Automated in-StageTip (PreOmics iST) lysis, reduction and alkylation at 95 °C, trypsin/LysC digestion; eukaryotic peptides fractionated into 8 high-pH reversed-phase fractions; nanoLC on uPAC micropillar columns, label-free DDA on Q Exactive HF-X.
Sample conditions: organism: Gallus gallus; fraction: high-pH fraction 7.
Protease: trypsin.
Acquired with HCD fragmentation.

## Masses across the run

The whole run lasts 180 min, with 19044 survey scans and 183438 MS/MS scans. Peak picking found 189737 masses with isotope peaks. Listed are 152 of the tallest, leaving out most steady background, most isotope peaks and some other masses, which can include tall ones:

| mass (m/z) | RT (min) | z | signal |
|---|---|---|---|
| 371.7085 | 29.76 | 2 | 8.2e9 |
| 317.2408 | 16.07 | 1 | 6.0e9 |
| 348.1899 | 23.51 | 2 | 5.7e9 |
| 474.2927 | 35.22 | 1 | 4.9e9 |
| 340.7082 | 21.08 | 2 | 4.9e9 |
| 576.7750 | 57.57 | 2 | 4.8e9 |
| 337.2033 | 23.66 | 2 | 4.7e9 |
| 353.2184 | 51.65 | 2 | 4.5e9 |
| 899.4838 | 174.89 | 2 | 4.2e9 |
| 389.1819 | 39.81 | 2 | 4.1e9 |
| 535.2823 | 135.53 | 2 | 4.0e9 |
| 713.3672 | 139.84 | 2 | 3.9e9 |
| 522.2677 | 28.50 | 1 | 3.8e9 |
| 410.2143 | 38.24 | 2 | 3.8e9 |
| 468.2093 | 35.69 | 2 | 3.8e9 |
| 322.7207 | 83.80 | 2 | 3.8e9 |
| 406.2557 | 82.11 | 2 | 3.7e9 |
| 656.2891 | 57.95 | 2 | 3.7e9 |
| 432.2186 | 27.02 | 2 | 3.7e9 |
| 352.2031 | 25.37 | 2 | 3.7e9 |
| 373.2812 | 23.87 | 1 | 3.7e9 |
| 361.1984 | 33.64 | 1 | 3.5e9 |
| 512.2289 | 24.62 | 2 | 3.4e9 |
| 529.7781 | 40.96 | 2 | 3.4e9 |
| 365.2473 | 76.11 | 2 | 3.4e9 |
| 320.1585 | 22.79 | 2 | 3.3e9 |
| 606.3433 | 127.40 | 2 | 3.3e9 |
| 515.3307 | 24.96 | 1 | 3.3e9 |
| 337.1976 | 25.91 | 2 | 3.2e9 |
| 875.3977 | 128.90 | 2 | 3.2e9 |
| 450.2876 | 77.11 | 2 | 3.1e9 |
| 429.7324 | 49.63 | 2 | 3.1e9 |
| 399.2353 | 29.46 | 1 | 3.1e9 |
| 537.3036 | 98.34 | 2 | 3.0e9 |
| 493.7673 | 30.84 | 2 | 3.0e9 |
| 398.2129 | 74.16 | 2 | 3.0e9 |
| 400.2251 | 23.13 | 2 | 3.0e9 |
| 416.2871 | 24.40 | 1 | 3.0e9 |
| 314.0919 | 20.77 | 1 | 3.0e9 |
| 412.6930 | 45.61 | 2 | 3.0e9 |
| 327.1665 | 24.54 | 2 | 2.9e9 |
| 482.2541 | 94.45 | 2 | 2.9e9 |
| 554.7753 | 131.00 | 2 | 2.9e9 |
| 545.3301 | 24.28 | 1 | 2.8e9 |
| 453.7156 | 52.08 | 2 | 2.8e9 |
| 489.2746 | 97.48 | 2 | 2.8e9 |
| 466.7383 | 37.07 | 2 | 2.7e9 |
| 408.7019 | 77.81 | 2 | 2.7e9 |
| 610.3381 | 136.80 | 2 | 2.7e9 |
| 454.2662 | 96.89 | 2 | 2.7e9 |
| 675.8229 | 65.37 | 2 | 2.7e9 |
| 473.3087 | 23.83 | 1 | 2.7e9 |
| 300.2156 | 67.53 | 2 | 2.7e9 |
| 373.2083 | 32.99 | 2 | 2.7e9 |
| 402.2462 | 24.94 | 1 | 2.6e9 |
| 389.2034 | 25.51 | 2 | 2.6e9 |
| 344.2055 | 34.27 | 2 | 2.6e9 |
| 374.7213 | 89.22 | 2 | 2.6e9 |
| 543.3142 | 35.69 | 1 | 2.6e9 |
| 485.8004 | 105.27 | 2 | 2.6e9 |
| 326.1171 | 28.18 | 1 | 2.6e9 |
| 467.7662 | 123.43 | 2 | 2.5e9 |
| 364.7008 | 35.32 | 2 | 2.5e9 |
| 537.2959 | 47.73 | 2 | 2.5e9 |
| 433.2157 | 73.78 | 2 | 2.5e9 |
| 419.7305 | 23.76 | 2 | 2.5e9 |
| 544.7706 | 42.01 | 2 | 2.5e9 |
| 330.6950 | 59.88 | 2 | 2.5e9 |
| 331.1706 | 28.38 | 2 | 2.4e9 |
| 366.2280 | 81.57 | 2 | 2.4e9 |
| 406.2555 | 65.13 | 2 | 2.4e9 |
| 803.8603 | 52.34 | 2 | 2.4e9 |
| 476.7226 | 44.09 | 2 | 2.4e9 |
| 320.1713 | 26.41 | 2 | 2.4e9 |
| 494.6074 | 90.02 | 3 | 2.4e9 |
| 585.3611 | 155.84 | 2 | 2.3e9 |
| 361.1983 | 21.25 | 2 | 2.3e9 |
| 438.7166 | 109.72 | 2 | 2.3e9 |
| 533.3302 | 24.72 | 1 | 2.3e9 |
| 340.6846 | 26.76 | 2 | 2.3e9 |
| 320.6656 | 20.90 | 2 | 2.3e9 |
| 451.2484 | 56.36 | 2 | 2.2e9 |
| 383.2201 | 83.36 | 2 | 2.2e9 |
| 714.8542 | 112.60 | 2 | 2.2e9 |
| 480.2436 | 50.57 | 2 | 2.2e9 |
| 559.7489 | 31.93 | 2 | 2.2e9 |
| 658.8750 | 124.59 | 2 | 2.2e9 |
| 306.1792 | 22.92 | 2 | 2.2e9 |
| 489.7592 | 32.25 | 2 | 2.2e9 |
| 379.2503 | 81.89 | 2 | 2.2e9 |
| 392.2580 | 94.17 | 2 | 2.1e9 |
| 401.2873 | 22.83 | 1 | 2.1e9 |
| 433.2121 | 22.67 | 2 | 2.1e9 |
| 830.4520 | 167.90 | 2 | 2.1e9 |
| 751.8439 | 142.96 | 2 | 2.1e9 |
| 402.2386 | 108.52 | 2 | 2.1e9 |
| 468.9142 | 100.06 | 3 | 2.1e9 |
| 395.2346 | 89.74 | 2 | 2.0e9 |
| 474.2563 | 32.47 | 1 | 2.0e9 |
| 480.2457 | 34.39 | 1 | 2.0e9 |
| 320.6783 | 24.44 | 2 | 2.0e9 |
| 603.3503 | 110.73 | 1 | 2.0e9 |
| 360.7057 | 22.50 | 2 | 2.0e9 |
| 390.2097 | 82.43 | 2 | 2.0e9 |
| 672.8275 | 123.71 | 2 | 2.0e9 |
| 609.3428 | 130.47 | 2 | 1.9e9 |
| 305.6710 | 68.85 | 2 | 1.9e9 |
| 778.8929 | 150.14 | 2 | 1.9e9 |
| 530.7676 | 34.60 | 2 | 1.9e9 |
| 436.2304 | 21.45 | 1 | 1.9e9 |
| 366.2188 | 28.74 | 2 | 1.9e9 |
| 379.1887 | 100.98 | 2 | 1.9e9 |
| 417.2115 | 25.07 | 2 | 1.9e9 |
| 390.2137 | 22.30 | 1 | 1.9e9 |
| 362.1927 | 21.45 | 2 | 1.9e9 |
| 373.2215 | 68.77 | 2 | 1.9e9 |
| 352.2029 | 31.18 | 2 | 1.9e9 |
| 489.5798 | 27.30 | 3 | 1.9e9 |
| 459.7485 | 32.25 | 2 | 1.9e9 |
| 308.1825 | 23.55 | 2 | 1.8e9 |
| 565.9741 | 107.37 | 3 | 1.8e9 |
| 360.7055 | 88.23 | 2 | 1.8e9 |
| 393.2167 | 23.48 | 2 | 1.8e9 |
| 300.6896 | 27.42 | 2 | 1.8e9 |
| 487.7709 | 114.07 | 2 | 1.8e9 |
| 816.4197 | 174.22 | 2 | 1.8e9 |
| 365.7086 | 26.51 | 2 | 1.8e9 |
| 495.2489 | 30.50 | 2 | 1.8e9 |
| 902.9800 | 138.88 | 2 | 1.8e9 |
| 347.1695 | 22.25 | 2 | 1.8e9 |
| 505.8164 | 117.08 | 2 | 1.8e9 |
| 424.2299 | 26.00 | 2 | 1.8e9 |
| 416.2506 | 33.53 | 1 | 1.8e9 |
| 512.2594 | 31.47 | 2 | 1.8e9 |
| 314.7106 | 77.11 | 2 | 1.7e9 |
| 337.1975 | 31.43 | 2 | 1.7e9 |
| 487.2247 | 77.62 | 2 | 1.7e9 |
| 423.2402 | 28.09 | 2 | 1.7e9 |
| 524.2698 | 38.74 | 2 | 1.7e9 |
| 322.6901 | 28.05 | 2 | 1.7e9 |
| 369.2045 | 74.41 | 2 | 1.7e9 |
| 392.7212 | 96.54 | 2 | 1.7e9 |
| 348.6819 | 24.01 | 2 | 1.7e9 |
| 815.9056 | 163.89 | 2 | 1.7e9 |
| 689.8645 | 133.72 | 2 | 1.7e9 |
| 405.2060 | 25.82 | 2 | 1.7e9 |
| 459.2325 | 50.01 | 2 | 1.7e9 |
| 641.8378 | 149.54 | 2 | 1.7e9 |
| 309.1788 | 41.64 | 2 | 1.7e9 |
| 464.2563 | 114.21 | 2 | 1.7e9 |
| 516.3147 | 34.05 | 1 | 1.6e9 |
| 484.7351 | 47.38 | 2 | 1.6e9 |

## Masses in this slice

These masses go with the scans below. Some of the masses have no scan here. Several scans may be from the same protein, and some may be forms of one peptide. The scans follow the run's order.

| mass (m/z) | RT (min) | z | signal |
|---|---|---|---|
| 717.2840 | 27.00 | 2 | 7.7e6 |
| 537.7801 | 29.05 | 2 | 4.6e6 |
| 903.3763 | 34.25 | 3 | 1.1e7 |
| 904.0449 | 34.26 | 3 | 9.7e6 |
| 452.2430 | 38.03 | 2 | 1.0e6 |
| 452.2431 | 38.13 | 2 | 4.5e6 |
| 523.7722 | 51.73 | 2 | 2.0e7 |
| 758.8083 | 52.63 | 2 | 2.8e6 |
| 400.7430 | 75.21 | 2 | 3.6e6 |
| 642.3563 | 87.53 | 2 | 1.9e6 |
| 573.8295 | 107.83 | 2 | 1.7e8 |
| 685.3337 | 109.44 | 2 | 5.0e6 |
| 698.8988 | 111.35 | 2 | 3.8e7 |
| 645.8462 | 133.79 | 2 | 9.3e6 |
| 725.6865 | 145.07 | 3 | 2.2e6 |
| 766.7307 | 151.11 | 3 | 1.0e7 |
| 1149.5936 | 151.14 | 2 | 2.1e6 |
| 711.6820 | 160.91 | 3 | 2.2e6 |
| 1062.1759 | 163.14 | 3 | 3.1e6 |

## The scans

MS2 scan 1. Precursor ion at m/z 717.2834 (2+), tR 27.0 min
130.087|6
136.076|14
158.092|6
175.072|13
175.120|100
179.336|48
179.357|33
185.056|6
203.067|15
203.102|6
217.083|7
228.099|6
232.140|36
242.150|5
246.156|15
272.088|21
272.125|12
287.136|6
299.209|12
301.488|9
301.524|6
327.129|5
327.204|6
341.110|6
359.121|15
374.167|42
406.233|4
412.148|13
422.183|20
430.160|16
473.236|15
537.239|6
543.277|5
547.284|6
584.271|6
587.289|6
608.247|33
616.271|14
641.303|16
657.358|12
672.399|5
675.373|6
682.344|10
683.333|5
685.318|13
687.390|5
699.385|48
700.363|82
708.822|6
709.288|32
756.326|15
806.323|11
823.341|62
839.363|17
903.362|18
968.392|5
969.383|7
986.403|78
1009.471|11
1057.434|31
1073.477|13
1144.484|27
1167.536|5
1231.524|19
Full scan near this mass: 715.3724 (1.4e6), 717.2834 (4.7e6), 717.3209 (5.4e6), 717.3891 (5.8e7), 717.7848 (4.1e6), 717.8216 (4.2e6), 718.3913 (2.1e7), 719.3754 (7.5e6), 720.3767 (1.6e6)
Match: DSSSAYNTGESC[+57.0215]R
Est. probability: 99%
Annotation: y1 (175.120), y3 (422.183), y5 (608.247), y6 (709.288), y7 (823.341), y8 (986.403), y9 (1057.434), y10 (1144.484), b2 (203.067), y1-NH3 (158.092), y7-NH3 (806.323), y8-H2O (968.392), y8-NH3 (969.383), b2-H2O (185.056), b3-H2O (272.088), b4-H2O (359.121), b5-H2O (430.160), a2 (175.072), int ES (217.083), Imm-Y (136.076)

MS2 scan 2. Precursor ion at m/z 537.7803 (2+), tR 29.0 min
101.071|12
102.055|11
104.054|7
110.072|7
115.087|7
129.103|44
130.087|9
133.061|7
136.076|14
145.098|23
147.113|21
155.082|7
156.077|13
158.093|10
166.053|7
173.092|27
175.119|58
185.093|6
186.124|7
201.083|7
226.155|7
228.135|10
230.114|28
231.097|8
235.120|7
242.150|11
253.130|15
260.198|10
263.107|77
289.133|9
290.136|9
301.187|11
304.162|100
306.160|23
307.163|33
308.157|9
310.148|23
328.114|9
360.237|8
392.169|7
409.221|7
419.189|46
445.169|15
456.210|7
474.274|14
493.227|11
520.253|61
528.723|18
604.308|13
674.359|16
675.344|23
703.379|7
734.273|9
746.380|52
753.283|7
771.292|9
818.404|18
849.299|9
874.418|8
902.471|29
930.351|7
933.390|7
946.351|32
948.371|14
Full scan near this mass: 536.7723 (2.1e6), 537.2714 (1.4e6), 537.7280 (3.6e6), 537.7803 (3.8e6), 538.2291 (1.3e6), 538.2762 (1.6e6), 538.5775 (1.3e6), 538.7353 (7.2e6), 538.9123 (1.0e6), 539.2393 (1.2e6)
Match: TAGVAAAQTER
Est. probability: 99%
Annotation: y1 (175.119), y2 (304.162), y5 (604.308), y6 (675.344), y7 (746.380), y9 (902.471), b2 (173.092), b3 (230.114), y1-NH3 (158.093), b2-H2O (155.082), a2 (145.098), int AGV (228.135), int VAA (242.150), Imm-Q (101.071), Imm-E (102.055)

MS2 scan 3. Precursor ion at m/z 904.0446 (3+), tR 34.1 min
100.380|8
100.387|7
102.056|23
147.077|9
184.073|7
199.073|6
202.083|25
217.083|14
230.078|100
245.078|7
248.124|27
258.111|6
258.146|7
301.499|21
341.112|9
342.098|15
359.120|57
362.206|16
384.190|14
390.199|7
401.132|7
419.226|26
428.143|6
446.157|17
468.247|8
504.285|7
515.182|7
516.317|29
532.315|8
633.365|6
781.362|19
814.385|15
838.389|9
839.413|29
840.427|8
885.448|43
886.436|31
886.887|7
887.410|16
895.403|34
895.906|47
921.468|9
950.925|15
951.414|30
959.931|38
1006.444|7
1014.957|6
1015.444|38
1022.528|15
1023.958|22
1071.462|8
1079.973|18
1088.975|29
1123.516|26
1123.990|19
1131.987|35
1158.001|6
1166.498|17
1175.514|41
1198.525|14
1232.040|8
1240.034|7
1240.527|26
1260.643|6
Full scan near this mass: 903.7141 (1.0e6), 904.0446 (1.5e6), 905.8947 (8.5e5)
Match: NDESSEQENNADDHTTSSNTLGSQK as its M+2 isotope
Est. probability: 99%
Annotation: y3 (362.206), y4 (419.226), y5 (532.315), y6 (633.365), y9 (921.468), y10 (1022.528), y12 (1260.643), y15²⁺ (781.362), y16²⁺ (838.389), y17²⁺ (895.403), y18²⁺ (959.931), y19²⁺ (1023.958), y21²⁺ (1131.987), y22²⁺ (1175.514), y23²⁺ (1240.034), b2 (230.078), b3 (359.120), b4 (446.157), y2-NH3 (258.146), y17-NH3²⁺ (886.887), y18-H2O²⁺ (950.925), y18-NH3²⁺ (951.414), y19-H2O²⁺ (1014.957), y19-NH3²⁺ (1015.444), y20-NH3²⁺ (1079.973), y22-H2O²⁺ (1166.498), b3-H2O (341.112), b3-NH3 (342.098), b4-H2O (428.143), b5-H2O (515.182), a2 (202.083), int ES-H2O (199.073), int ES (217.083), int DE (245.078), int EQ (258.111), Imm-E (102.056), y17²⁺ iso1 (895.906), y23²⁺ iso1 (1240.527)

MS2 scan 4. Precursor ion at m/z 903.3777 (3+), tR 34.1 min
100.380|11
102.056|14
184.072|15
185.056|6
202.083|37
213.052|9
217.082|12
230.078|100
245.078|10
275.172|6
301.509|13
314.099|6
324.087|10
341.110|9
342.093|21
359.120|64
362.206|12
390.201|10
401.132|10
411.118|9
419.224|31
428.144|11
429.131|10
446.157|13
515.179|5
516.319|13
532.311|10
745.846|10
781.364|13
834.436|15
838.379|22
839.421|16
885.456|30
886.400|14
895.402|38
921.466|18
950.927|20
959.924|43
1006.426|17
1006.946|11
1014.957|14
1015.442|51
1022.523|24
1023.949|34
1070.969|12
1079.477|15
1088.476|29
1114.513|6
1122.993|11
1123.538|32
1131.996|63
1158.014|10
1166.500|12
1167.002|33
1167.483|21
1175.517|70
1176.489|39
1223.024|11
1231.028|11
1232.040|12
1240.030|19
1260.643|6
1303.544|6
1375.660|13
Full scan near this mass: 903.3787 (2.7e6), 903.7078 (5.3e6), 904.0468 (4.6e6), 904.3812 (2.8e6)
Match: NDESSEQENNADDHTTSSNTLGSQK
Est. probability: 99%
Annotation: y2 (275.172), y3 (362.206), y4 (419.224), y5 (532.311), y8 (834.436), y9 (921.466), y10 (1022.523), y11 (1123.538), y12 (1260.643), y13 (1375.660), y14²⁺ (745.846), y15²⁺ (781.364), y16²⁺ (838.379), y17²⁺ (895.402), y18²⁺ (959.924), y19²⁺ (1023.949), y20²⁺ (1088.476), y21²⁺ (1131.996), y22²⁺ (1175.517), y23²⁺ (1240.030), b2 (230.078), b3 (359.120), b4 (446.157), y17-H2O²⁺ (886.400), y18-H2O²⁺ (950.927), y19-H2O²⁺ (1014.957), y19-NH3²⁺ (1015.442), y20-H2O²⁺ (1079.477), y21-H2O²⁺ (1122.993), y22-H2O²⁺ (1166.500), y22-NH3²⁺ (1167.002), y23-H2O²⁺ (1231.028), b2-NH3 (213.052), b3-H2O (341.110), b3-NH3 (342.093), b4-H2O (428.144), b4-NH3 (429.131), b5-H2O (515.179), a2 (202.083), int ES (217.082), int DE (245.078), Imm-E (102.056)

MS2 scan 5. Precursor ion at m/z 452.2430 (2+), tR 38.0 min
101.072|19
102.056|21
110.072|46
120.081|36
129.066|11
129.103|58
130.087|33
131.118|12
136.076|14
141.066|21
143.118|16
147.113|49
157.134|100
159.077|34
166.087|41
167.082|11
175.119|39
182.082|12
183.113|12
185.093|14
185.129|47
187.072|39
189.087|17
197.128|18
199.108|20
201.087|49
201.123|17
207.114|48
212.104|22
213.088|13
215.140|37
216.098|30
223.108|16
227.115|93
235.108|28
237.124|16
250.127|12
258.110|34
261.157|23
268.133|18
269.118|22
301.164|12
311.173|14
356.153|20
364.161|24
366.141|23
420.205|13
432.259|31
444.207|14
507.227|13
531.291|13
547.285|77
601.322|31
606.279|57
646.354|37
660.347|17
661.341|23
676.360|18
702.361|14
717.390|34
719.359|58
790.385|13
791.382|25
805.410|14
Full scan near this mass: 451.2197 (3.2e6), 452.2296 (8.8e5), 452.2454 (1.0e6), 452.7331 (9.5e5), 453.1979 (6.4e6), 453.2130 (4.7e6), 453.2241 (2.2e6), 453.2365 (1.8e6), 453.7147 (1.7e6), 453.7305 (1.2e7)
Match: AIITEDNK
Est. probability: 90%
Annotation: y1 (147.113), y2 (261.157), y5 (606.279), y6 (719.359), b2 (185.129), y1-H2O (129.103), y1-NH3 (130.087), a2 (157.134), Imm-E (102.056)

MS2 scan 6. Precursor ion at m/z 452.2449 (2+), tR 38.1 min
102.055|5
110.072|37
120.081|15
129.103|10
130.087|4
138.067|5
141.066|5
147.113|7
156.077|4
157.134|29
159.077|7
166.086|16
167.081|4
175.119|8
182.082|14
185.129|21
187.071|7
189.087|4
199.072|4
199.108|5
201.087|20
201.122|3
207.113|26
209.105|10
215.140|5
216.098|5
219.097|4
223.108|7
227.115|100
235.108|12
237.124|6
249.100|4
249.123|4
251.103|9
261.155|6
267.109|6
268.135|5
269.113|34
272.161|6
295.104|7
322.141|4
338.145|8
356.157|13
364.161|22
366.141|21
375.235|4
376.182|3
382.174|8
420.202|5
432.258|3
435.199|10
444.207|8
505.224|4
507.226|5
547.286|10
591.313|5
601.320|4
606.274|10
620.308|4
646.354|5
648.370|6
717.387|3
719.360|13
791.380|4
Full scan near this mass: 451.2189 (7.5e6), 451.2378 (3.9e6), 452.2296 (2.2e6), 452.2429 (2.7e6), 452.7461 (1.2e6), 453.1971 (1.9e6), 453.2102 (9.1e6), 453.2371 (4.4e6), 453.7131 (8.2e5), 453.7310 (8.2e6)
The same precursor as scan 5 and at about the same time. Shared peaks include scan 5's b2, y1, y2, y5 and y6.
Match: AIITEDNK
Est. probability: 90%
Annotation: y1 (147.113), y2 (261.155), y3 (376.182), y4 (505.224), y5 (606.274), y6 (719.360), b2 (185.129), y1-H2O (129.103), y1-NH3 (130.087), a2 (157.134), Imm-E (102.055)

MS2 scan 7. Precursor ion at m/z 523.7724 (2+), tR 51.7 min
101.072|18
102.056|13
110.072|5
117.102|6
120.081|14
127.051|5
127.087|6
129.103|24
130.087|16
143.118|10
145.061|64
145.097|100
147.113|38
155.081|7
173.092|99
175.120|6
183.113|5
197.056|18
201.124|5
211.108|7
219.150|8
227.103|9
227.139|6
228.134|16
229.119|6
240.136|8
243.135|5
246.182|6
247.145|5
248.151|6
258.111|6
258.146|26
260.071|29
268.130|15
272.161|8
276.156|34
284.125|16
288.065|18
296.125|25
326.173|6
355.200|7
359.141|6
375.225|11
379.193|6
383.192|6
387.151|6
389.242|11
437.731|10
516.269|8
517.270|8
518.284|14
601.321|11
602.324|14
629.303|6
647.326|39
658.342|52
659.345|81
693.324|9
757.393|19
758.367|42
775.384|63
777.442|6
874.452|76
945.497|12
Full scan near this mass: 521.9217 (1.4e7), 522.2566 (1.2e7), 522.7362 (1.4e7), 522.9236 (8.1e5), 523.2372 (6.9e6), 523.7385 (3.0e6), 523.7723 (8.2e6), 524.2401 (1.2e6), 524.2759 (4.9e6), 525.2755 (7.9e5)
Match: TAVQEELEK
Est. probability: 99%
Annotation: y1 (147.113), y2 (276.156), y3 (389.242), y4 (518.284), y5 (647.326), y6 (775.384), y7 (874.452), y7²⁺ (437.731), y8 (945.497), b2 (173.092), b3 (272.161), y1-H2O (129.103), y1-NH3 (130.087), y2-H2O (258.146), y6-H2O²⁺ (379.193), b2-H2O (155.081), b4-NH3 (383.192), a2 (145.097), int VQ (228.134), int EL (243.135), int QE (258.111), int QEE (387.151), Imm-Q (101.072), Imm-E (102.056)

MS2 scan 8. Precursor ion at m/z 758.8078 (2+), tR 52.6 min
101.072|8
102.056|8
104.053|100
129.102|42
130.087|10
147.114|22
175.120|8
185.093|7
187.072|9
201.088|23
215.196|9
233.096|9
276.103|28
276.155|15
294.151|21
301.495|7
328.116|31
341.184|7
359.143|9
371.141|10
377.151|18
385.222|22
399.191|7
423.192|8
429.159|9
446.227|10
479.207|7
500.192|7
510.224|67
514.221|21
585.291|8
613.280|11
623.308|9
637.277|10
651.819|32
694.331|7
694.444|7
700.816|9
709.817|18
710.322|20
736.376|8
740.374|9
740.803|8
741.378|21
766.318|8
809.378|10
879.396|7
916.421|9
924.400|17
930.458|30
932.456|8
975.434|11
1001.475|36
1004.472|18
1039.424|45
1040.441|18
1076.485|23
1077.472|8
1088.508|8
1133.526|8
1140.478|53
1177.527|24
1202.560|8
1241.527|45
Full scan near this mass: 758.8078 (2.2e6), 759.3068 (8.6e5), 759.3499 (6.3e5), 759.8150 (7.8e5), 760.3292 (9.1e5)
Match: SGMTTDDDAISEM[+15.9949]K
Est. probability: 99%
Annotation: y1 (147.114), y2 (294.151), y3 (423.192), y4 (510.224), y5 (623.308), y7 (809.378), y8 (924.400), y9 (1039.424), y10 (1140.478), y11 (1241.527), b3 (276.103), b4 (377.151), y1-H2O (129.102), y1-NH3 (130.087), y4-CH4SO (446.227), y9-CH4SO (975.434), y10-CH4SO (1076.485), y11-CH4SO (1177.527), b4-H2O (359.143), int DA (187.072), int MT (233.096), Imm-E (102.056), Imm-M (104.053)

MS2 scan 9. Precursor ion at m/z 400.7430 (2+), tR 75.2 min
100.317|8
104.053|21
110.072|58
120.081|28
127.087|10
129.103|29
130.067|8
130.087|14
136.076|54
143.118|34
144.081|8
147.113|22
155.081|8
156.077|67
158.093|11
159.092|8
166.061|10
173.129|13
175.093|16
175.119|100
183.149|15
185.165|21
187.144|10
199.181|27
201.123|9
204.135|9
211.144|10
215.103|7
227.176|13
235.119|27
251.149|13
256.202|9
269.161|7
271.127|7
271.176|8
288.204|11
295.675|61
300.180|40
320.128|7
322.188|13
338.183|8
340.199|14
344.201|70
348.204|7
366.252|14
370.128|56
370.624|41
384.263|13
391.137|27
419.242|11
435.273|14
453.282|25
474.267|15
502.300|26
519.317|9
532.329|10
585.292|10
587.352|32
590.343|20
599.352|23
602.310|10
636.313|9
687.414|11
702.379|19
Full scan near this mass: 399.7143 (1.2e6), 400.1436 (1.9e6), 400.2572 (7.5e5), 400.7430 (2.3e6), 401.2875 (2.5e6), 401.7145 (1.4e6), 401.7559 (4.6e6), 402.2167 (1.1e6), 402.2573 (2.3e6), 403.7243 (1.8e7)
Match: IPHLAIH
Est. probability: 98%
Annotation: y1 (156.077), y2 (269.161), y3 (340.199), y4 (453.282), y5 (590.343), y5²⁺ (295.675), y6²⁺ (344.201), b2 (211.144), b3 (348.204), b5 (532.329), y2-H2O (251.149), y3-H2O (322.188), y4-H2O (435.273), a2 (183.149), int PHLA (419.242), Imm-H (110.072)

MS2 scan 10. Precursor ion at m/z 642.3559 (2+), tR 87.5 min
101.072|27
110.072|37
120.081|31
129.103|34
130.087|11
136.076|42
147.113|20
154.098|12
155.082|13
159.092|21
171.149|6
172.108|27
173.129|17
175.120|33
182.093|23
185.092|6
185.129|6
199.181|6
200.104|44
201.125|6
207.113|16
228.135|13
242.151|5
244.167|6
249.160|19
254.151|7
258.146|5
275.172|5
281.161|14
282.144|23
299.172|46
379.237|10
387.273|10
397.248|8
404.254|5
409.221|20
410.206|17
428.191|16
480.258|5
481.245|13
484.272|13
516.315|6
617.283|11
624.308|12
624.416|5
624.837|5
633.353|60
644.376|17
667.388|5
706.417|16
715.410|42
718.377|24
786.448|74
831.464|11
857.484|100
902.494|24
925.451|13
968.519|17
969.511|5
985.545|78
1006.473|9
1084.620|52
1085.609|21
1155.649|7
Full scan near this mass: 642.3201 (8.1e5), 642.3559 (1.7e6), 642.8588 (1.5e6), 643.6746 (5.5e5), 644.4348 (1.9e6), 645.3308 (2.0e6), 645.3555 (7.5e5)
Match: QAVQAAAQELVR
Est. probability: 99%
Annotation: y1 (175.120), y3 (387.273), y4 (516.315), y5 (644.376), y6 (715.410), y7 (786.448), y8 (857.484), y9 (985.545), y10 (1084.620), y11 (1155.649), b2 (200.104), b3 (299.172), y9-NH3 (968.519), y9-H2O²⁺ (484.272), b2-H2O (182.093), b3-H2O (281.161), b3-NH3 (282.144), b4-H2O (409.221), b4-NH3 (410.206), b5-H2O (480.258), b5-NH3 (481.245), a1 (101.072), a2 (172.108), parent-H2O²⁺ (633.353), int VQ (228.135)

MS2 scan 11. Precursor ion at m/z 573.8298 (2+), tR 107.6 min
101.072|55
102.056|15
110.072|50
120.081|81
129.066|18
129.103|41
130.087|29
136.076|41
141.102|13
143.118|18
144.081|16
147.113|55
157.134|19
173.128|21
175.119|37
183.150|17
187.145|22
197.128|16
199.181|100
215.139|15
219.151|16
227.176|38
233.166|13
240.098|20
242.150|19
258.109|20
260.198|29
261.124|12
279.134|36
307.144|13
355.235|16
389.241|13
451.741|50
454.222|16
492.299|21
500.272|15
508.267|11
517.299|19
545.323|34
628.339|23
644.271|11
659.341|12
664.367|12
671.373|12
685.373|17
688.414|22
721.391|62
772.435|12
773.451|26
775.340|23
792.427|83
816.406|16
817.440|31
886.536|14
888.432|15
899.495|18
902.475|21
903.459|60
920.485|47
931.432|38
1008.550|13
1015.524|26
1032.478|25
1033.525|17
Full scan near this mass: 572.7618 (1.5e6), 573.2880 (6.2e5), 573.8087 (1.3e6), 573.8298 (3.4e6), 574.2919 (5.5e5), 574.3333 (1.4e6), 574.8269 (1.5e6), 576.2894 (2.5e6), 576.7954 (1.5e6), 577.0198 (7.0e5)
Match: LLQAGFQELK
Est. probability: 99%
Annotation: y1 (147.113), y2 (260.198), y3 (389.241), y4 (517.299), y5 (664.367), y6 (721.391), y7 (792.427), y8 (920.485), b2 (227.176), b3 (355.235), y1-H2O (129.103), y1-NH3 (130.087), y4-NH3 (500.272), y8-H2O (902.475), y8-NH3 (903.459), y8-H2O²⁺ (451.741), a2 (199.181), int AG (129.066), int QE-H2O (240.098), int LQ (242.150), int QE (258.109), Imm-Q (101.072), Imm-E (102.056), Imm-F (120.081)

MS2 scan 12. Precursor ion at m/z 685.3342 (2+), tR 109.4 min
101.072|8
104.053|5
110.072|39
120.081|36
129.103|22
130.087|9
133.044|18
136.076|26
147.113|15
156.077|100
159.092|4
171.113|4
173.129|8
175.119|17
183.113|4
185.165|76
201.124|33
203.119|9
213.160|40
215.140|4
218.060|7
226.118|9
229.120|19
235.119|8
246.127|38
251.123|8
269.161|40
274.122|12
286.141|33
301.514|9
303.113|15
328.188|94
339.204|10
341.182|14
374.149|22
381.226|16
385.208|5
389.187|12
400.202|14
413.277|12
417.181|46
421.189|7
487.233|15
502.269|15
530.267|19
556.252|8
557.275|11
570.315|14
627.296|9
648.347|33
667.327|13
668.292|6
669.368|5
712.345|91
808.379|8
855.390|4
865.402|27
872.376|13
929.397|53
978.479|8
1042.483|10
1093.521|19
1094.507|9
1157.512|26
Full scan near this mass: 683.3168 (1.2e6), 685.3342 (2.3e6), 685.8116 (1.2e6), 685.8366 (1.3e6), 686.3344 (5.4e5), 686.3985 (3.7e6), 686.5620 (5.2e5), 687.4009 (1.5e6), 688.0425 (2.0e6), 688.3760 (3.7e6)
Match: VLDIGC[+57.0215]PQLAM[+15.9949]H
Est. probability: 99%
Annotation: y1 (156.077), y2 (303.113), y3 (374.149), y4 (487.233), y6 (712.345), y7 (872.376), y8 (929.397), y9 (1042.483), y10 (1157.512), b2 (213.160), b3 (328.188), y6-CH4SO (648.347), y7-CH4SO (808.379), y8-CH4SO (865.402), y9-CH4SO (978.479), a2 (185.165), int IG (171.113), int LD-CO (201.124), int GC[+57.0215] (218.060), int PQ (226.118), int LD (229.120), int DIG (286.141), int PQL (339.204), int PQLAM[+15.9949] (557.275), Imm-Q (101.072), Imm-M (104.053), Imm-H (110.072), Imm-C(cam) (133.044)

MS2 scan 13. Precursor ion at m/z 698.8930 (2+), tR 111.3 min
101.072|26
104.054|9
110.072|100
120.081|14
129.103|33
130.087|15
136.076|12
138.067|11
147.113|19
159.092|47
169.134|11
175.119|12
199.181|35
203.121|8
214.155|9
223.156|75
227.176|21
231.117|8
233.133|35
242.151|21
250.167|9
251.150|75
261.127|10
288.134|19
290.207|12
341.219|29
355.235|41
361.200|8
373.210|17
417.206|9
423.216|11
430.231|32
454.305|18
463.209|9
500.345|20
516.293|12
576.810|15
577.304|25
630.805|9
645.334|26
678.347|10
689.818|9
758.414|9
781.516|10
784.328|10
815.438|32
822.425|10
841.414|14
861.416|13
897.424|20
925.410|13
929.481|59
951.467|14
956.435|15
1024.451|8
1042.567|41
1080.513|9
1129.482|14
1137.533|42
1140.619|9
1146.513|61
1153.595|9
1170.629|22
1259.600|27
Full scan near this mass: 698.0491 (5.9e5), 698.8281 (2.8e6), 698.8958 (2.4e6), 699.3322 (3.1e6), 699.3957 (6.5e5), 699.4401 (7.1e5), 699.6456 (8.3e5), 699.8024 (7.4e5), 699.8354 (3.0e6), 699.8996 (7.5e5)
Match: IIQINGIEVQNR
Est. probability: 90%
Annotation: y1 (175.119), y4 (516.293), y5 (645.334), y6 (758.414), y7 (815.438), y8 (929.481), y9 (1042.567), y10 (1170.629), b2 (227.176), b3 (355.235), y10-NH3 (1153.595), y10-H2O²⁺ (576.810), y10-NH3²⁺ (577.304), a2 (199.181), Imm-Q (101.072)

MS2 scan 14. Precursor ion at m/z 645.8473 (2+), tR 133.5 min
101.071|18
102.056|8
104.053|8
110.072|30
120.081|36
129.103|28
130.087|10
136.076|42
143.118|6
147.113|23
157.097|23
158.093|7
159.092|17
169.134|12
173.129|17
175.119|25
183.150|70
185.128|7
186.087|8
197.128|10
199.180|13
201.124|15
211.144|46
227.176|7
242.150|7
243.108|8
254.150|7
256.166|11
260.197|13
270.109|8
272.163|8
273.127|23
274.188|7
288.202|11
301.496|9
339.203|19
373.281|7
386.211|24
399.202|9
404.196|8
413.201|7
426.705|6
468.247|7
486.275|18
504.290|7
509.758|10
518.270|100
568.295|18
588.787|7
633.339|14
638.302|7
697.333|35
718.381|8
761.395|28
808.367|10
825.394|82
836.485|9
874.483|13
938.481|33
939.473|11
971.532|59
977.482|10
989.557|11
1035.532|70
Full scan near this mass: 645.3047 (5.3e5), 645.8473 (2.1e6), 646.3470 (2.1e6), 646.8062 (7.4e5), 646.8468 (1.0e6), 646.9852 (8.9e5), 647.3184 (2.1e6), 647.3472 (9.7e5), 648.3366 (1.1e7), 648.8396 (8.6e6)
Match: VGVPLQEFM[+15.9949]VR
Est. probability: 99%
Annotation: y1 (175.119), y2 (274.188), y4 (568.295), y5 (697.333), y6 (825.394), y6²⁺ (413.201), y7 (938.481), y8 (1035.532), y8²⁺ (518.270), b2 (157.097), b3 (256.166), y1-NH3 (158.093), y3-NH3 (404.196), y4-CH4SO (504.290), y5-CH4SO (633.339), y6-CH4SO (761.395), y6-NH3 (808.367), y7-CH4SO (874.483), y8-CH4SO (971.532), y8-NH3²⁺ (509.758), a2 (129.103), int VP-CO (169.134), int PL-CO (183.150), int VP (197.128), int PL (211.144), int LQ (242.150), int GVP (254.150), int PLQ (339.203), int PLQE (468.247), Imm-Q (101.071), Imm-E (102.056), Imm-M (104.053), Imm-F (120.081)

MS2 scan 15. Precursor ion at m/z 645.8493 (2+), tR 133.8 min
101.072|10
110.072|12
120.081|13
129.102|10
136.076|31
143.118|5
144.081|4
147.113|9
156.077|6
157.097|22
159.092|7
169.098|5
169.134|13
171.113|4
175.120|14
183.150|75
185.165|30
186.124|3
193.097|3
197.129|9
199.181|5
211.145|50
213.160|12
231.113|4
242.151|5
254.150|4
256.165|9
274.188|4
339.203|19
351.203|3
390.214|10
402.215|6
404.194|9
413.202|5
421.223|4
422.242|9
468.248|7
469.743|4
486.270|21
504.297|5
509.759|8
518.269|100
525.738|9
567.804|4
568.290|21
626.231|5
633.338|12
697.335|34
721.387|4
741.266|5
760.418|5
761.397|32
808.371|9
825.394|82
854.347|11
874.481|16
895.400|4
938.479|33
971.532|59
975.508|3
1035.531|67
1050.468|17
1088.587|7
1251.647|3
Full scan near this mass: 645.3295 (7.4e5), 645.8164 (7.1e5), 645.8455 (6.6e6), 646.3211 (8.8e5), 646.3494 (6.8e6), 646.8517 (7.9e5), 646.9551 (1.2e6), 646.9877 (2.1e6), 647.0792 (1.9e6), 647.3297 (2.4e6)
The same precursor as scan 14 and at about the same time. The peaks in common include scan 14's y2, y4, y5, y6, y6²⁺, y7, y8 and y8²⁺.
Match: VGVPLQEFM[+15.9949]VR
Est. probability: 99%
Annotation: y1 (175.120), y2 (274.188), y3 (421.223), y4 (568.290), y5 (697.335), y6 (825.394), y6²⁺ (413.202), y7 (938.479), y7²⁺ (469.743), y8 (1035.531), y8²⁺ (518.269), y9²⁺ (567.804), b2 (157.097), b3 (256.165), y3-NH3 (404.194), y4-CH4SO (504.297), y5-CH4SO (633.338), y6-CH4SO (761.397), y6-NH3 (808.371), y7-CH4SO (874.481), y8-CH4SO (971.532), y8-CH4SO²⁺ (486.270), y8-NH3²⁺ (509.759), a2 (129.102), int VP-CO (169.134), int PL-CO (183.150), int VP (197.129), int PL (211.145), int LQ (242.151), int GVP (254.150), int PLQ (339.203), int PLQE (468.248), Imm-Q (101.072), Imm-F (120.081)

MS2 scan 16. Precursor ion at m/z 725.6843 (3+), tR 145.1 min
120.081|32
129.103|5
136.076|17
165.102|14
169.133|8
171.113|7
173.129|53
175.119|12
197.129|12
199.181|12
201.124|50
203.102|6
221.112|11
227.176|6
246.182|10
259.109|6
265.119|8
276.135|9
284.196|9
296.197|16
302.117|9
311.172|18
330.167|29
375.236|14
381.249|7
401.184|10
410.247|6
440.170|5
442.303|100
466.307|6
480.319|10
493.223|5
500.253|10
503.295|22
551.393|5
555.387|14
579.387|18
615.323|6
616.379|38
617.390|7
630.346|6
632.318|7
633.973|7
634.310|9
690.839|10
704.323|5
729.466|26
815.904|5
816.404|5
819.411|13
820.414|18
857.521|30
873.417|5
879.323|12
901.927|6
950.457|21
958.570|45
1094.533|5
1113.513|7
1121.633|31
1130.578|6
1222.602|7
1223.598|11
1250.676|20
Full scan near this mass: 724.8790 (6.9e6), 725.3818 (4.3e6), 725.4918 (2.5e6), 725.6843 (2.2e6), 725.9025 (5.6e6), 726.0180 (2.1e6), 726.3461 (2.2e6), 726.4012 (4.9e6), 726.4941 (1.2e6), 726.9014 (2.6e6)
Match: FQPGN[+0.9840]GFSLLGAHTDSPC[+57.0215]LR
Est. probability: 85%
Other candidates: other, 15%
Annotation: y1 (175.119), y5 (632.318), y8²⁺ (493.223), y10 (1113.513), y15²⁺ (815.904), y16²⁺ (873.417), y17²⁺ (901.927), y18²⁺ (950.457), y18³⁺ (633.973), b2 (276.135), b2-NH3 (259.109), Imm-F (120.081), y18³⁺ iso1 (634.310), y15²⁺ iso1 (816.404)

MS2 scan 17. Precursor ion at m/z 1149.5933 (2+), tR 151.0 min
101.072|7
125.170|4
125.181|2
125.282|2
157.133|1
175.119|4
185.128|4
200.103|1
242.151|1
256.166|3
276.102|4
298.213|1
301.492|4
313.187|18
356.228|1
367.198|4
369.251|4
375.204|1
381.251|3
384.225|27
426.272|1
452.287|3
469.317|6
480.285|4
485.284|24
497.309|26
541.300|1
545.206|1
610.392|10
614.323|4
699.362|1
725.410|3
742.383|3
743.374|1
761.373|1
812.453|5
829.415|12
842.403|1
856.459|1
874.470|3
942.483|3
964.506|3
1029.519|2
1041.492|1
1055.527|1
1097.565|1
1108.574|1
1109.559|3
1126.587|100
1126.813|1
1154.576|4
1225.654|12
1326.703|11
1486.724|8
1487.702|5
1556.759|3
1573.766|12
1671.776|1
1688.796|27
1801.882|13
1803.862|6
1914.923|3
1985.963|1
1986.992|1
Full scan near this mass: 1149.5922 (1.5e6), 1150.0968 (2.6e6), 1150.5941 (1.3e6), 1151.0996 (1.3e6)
Match: ALQALIDSC[+57.0215]TVPSLSQEPNVR
Est. probability: 99%
Annotation: y1 (175.119), y4 (485.284), y5 (614.323), y6 (742.383), y7 (829.415), y9 (1029.519), y10 (1126.587), y11 (1225.654), y12 (1326.703), y13 (1486.724), y14 (1573.766), y15 (1688.796), y16 (1801.882), b2 (185.128), b3 (313.187), b4 (384.225), b5 (497.309), b6 (610.392), b7 (725.410), b8 (812.453), y10-H2O (1108.574), y10-NH3 (1109.559), y15-NH3 (1671.776), b4-NH3 (367.198), b5-NH3 (480.285), b10-H2O (1055.527), b11-H2O (1154.576), a2 (157.133), a4 (356.228), int QA (200.103), int LQ (242.151), int ALI (298.213), int LQAL (426.272), Imm-Q (101.072)

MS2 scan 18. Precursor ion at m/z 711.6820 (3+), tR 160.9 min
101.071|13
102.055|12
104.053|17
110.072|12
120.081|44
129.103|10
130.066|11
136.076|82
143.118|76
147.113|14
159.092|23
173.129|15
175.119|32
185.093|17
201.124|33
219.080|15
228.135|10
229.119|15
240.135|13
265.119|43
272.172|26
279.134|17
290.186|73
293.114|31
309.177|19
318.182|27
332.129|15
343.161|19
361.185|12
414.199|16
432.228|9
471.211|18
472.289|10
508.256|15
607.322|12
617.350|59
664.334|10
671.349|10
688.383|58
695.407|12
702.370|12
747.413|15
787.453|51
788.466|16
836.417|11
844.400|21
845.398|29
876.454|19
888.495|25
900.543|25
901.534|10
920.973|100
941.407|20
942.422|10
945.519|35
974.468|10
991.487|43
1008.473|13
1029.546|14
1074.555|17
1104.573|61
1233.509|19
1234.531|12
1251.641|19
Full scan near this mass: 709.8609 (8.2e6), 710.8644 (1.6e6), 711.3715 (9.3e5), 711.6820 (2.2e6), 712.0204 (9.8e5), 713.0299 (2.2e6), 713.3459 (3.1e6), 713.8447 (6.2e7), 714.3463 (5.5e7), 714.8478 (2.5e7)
Match: YEPERDEWQLVAPMLTR
Est. probability: 90%
Annotation: y1 (175.119), y5 (617.350), y5²⁺ (309.177), y6 (688.383), y7 (787.453), y8 (900.543), y15²⁺ (920.973), b2 (293.114), b9 (1233.509), y6-NH3 (671.349), a2 (265.119), Imm-Q (101.071), Imm-E (102.055), Imm-M (104.053), Imm-Y (136.076), Imm-W (159.092)

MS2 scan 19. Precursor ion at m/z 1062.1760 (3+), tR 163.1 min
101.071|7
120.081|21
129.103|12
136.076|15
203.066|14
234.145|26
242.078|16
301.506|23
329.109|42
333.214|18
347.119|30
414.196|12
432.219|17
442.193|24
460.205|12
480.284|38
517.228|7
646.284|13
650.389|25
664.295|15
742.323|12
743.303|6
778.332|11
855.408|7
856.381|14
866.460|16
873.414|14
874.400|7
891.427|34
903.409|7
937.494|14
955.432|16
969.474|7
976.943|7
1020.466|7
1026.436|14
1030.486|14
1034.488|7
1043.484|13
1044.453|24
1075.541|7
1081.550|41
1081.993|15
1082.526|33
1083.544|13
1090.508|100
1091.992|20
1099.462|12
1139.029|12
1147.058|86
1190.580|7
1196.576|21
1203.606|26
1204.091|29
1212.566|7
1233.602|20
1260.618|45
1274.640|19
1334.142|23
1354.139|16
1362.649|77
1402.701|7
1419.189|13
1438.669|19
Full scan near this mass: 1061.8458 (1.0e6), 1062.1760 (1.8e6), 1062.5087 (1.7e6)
Match: DSGSLGFNIIGGRPC[+57.0215]VDNQDGSASEGIFVSK as its M+1 isotope
Est. probability: 99%
Annotation: y2 (234.145), y3 (333.214), y4 (480.284), y6 (650.389), y8 (866.460), y9 (937.494), y11 (1081.550), y12 (1196.576), y14 (1438.669), y18²⁺ (955.432), y21²⁺ (1090.508), y22²⁺ (1147.058), y23²⁺ (1203.606), y24²⁺ (1260.618), y25²⁺ (1334.142), y26²⁺ (1362.649), y27²⁺ (1419.189), b2 (203.066), b4 (347.119), b5 (460.205), b6 (517.228), b7 (664.295), b8 (778.332), b9 (891.427), b13 (1274.640), b17²⁺ (873.414), y1-H2O (129.103), y21-NH3²⁺ (1081.993), y26-NH3²⁺ (1354.139), b3-H2O (242.078), b4-H2O (329.109), b5-H2O (442.193), b7-H2O (646.284), b9-NH3 (874.400), b20-NH3²⁺ (1043.484), Imm-Q (101.071), Imm-F (120.081)

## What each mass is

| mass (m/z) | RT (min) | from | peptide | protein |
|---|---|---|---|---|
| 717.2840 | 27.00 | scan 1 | DSSSAYNTGESC[+57.0215]R | PDZRN3 (or a close relative) |
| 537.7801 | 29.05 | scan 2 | TAGVAAAQTER | DNPEP |
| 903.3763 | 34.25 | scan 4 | NDESSEQENNADDHTTSSNTLGSQK | PDZRN3 |
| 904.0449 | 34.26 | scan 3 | NDESSEQENNADDHTTSSNTLGSQK as its M+2 isotope | PDZRN3 |
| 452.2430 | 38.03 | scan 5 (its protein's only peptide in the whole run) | AIITEDNK | PHLPP2 (rests on one peptide) |
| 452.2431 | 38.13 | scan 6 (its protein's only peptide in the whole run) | AIITEDNK | PHLPP2 (rests on one peptide) |
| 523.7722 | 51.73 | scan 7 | TAVQEELEK | DNPEP |
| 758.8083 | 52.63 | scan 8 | SGMTTDDDAISEM[+15.9949]K | PDZRN3 |
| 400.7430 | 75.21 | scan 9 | IPHLAIH | DNPEP (or a close relative) |
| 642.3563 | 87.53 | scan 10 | QAVQAAAQELVR | DNPEP |
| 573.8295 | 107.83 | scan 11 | LLQAGFQELK | DNPEP |
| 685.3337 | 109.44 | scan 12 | VLDIGC[+57.0215]PQLAM[+15.9949]H | DNPEP |
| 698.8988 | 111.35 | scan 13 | IIQINGIEVQNR | PDZRN3 |
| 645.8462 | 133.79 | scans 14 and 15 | VGVPLQEFM[+15.9949]VR | DNPEP |
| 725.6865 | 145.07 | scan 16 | FQPGN[+0.9840]GFSLLGAHTDSPC[+57.0215]LR | DNPEP |
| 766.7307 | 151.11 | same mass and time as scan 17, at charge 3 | ALQALIDSC[+57.0215]TVPSLSQEPNVR | DNPEP |
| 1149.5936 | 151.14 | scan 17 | ALQALIDSC[+57.0215]TVPSLSQEPNVR | DNPEP |
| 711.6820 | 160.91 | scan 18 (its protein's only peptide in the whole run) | YEPERDEWQLVAPMLTR | KEAP1 (rests on one peptide) |
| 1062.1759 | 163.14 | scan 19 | DSGSLGFNIIGGRPC[+57.0215]VDNQDGSASEGIFVSK as its M+1 isotope | PDZRN3 |

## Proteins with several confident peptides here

- Scans 1, 3, 4, 8, 13 and 19: 5 peptides of PDZ domain containing ring finger 3 (PDZRN3, A0A8V0ZKD6). These scans cover residues 253-283, 469-480, 578-602, 751-763 and 948-961 of its 1059 residues. 1 of the peptides could also come from a close relative.
- Scans 2, 7, 9, 10, 11, 12, 14, 15, 16 and 17: 9 peptides of Aspartyl aminopeptidase (DNPEP, A0A8V0ZCX8). These scans cover residues 111-122, 141-150, 181-200, 263-269, 292-300, 307-317, 374-394, 499-509 and 530-541 of its 576 residues. 1 of the peptides could also come from a close relative.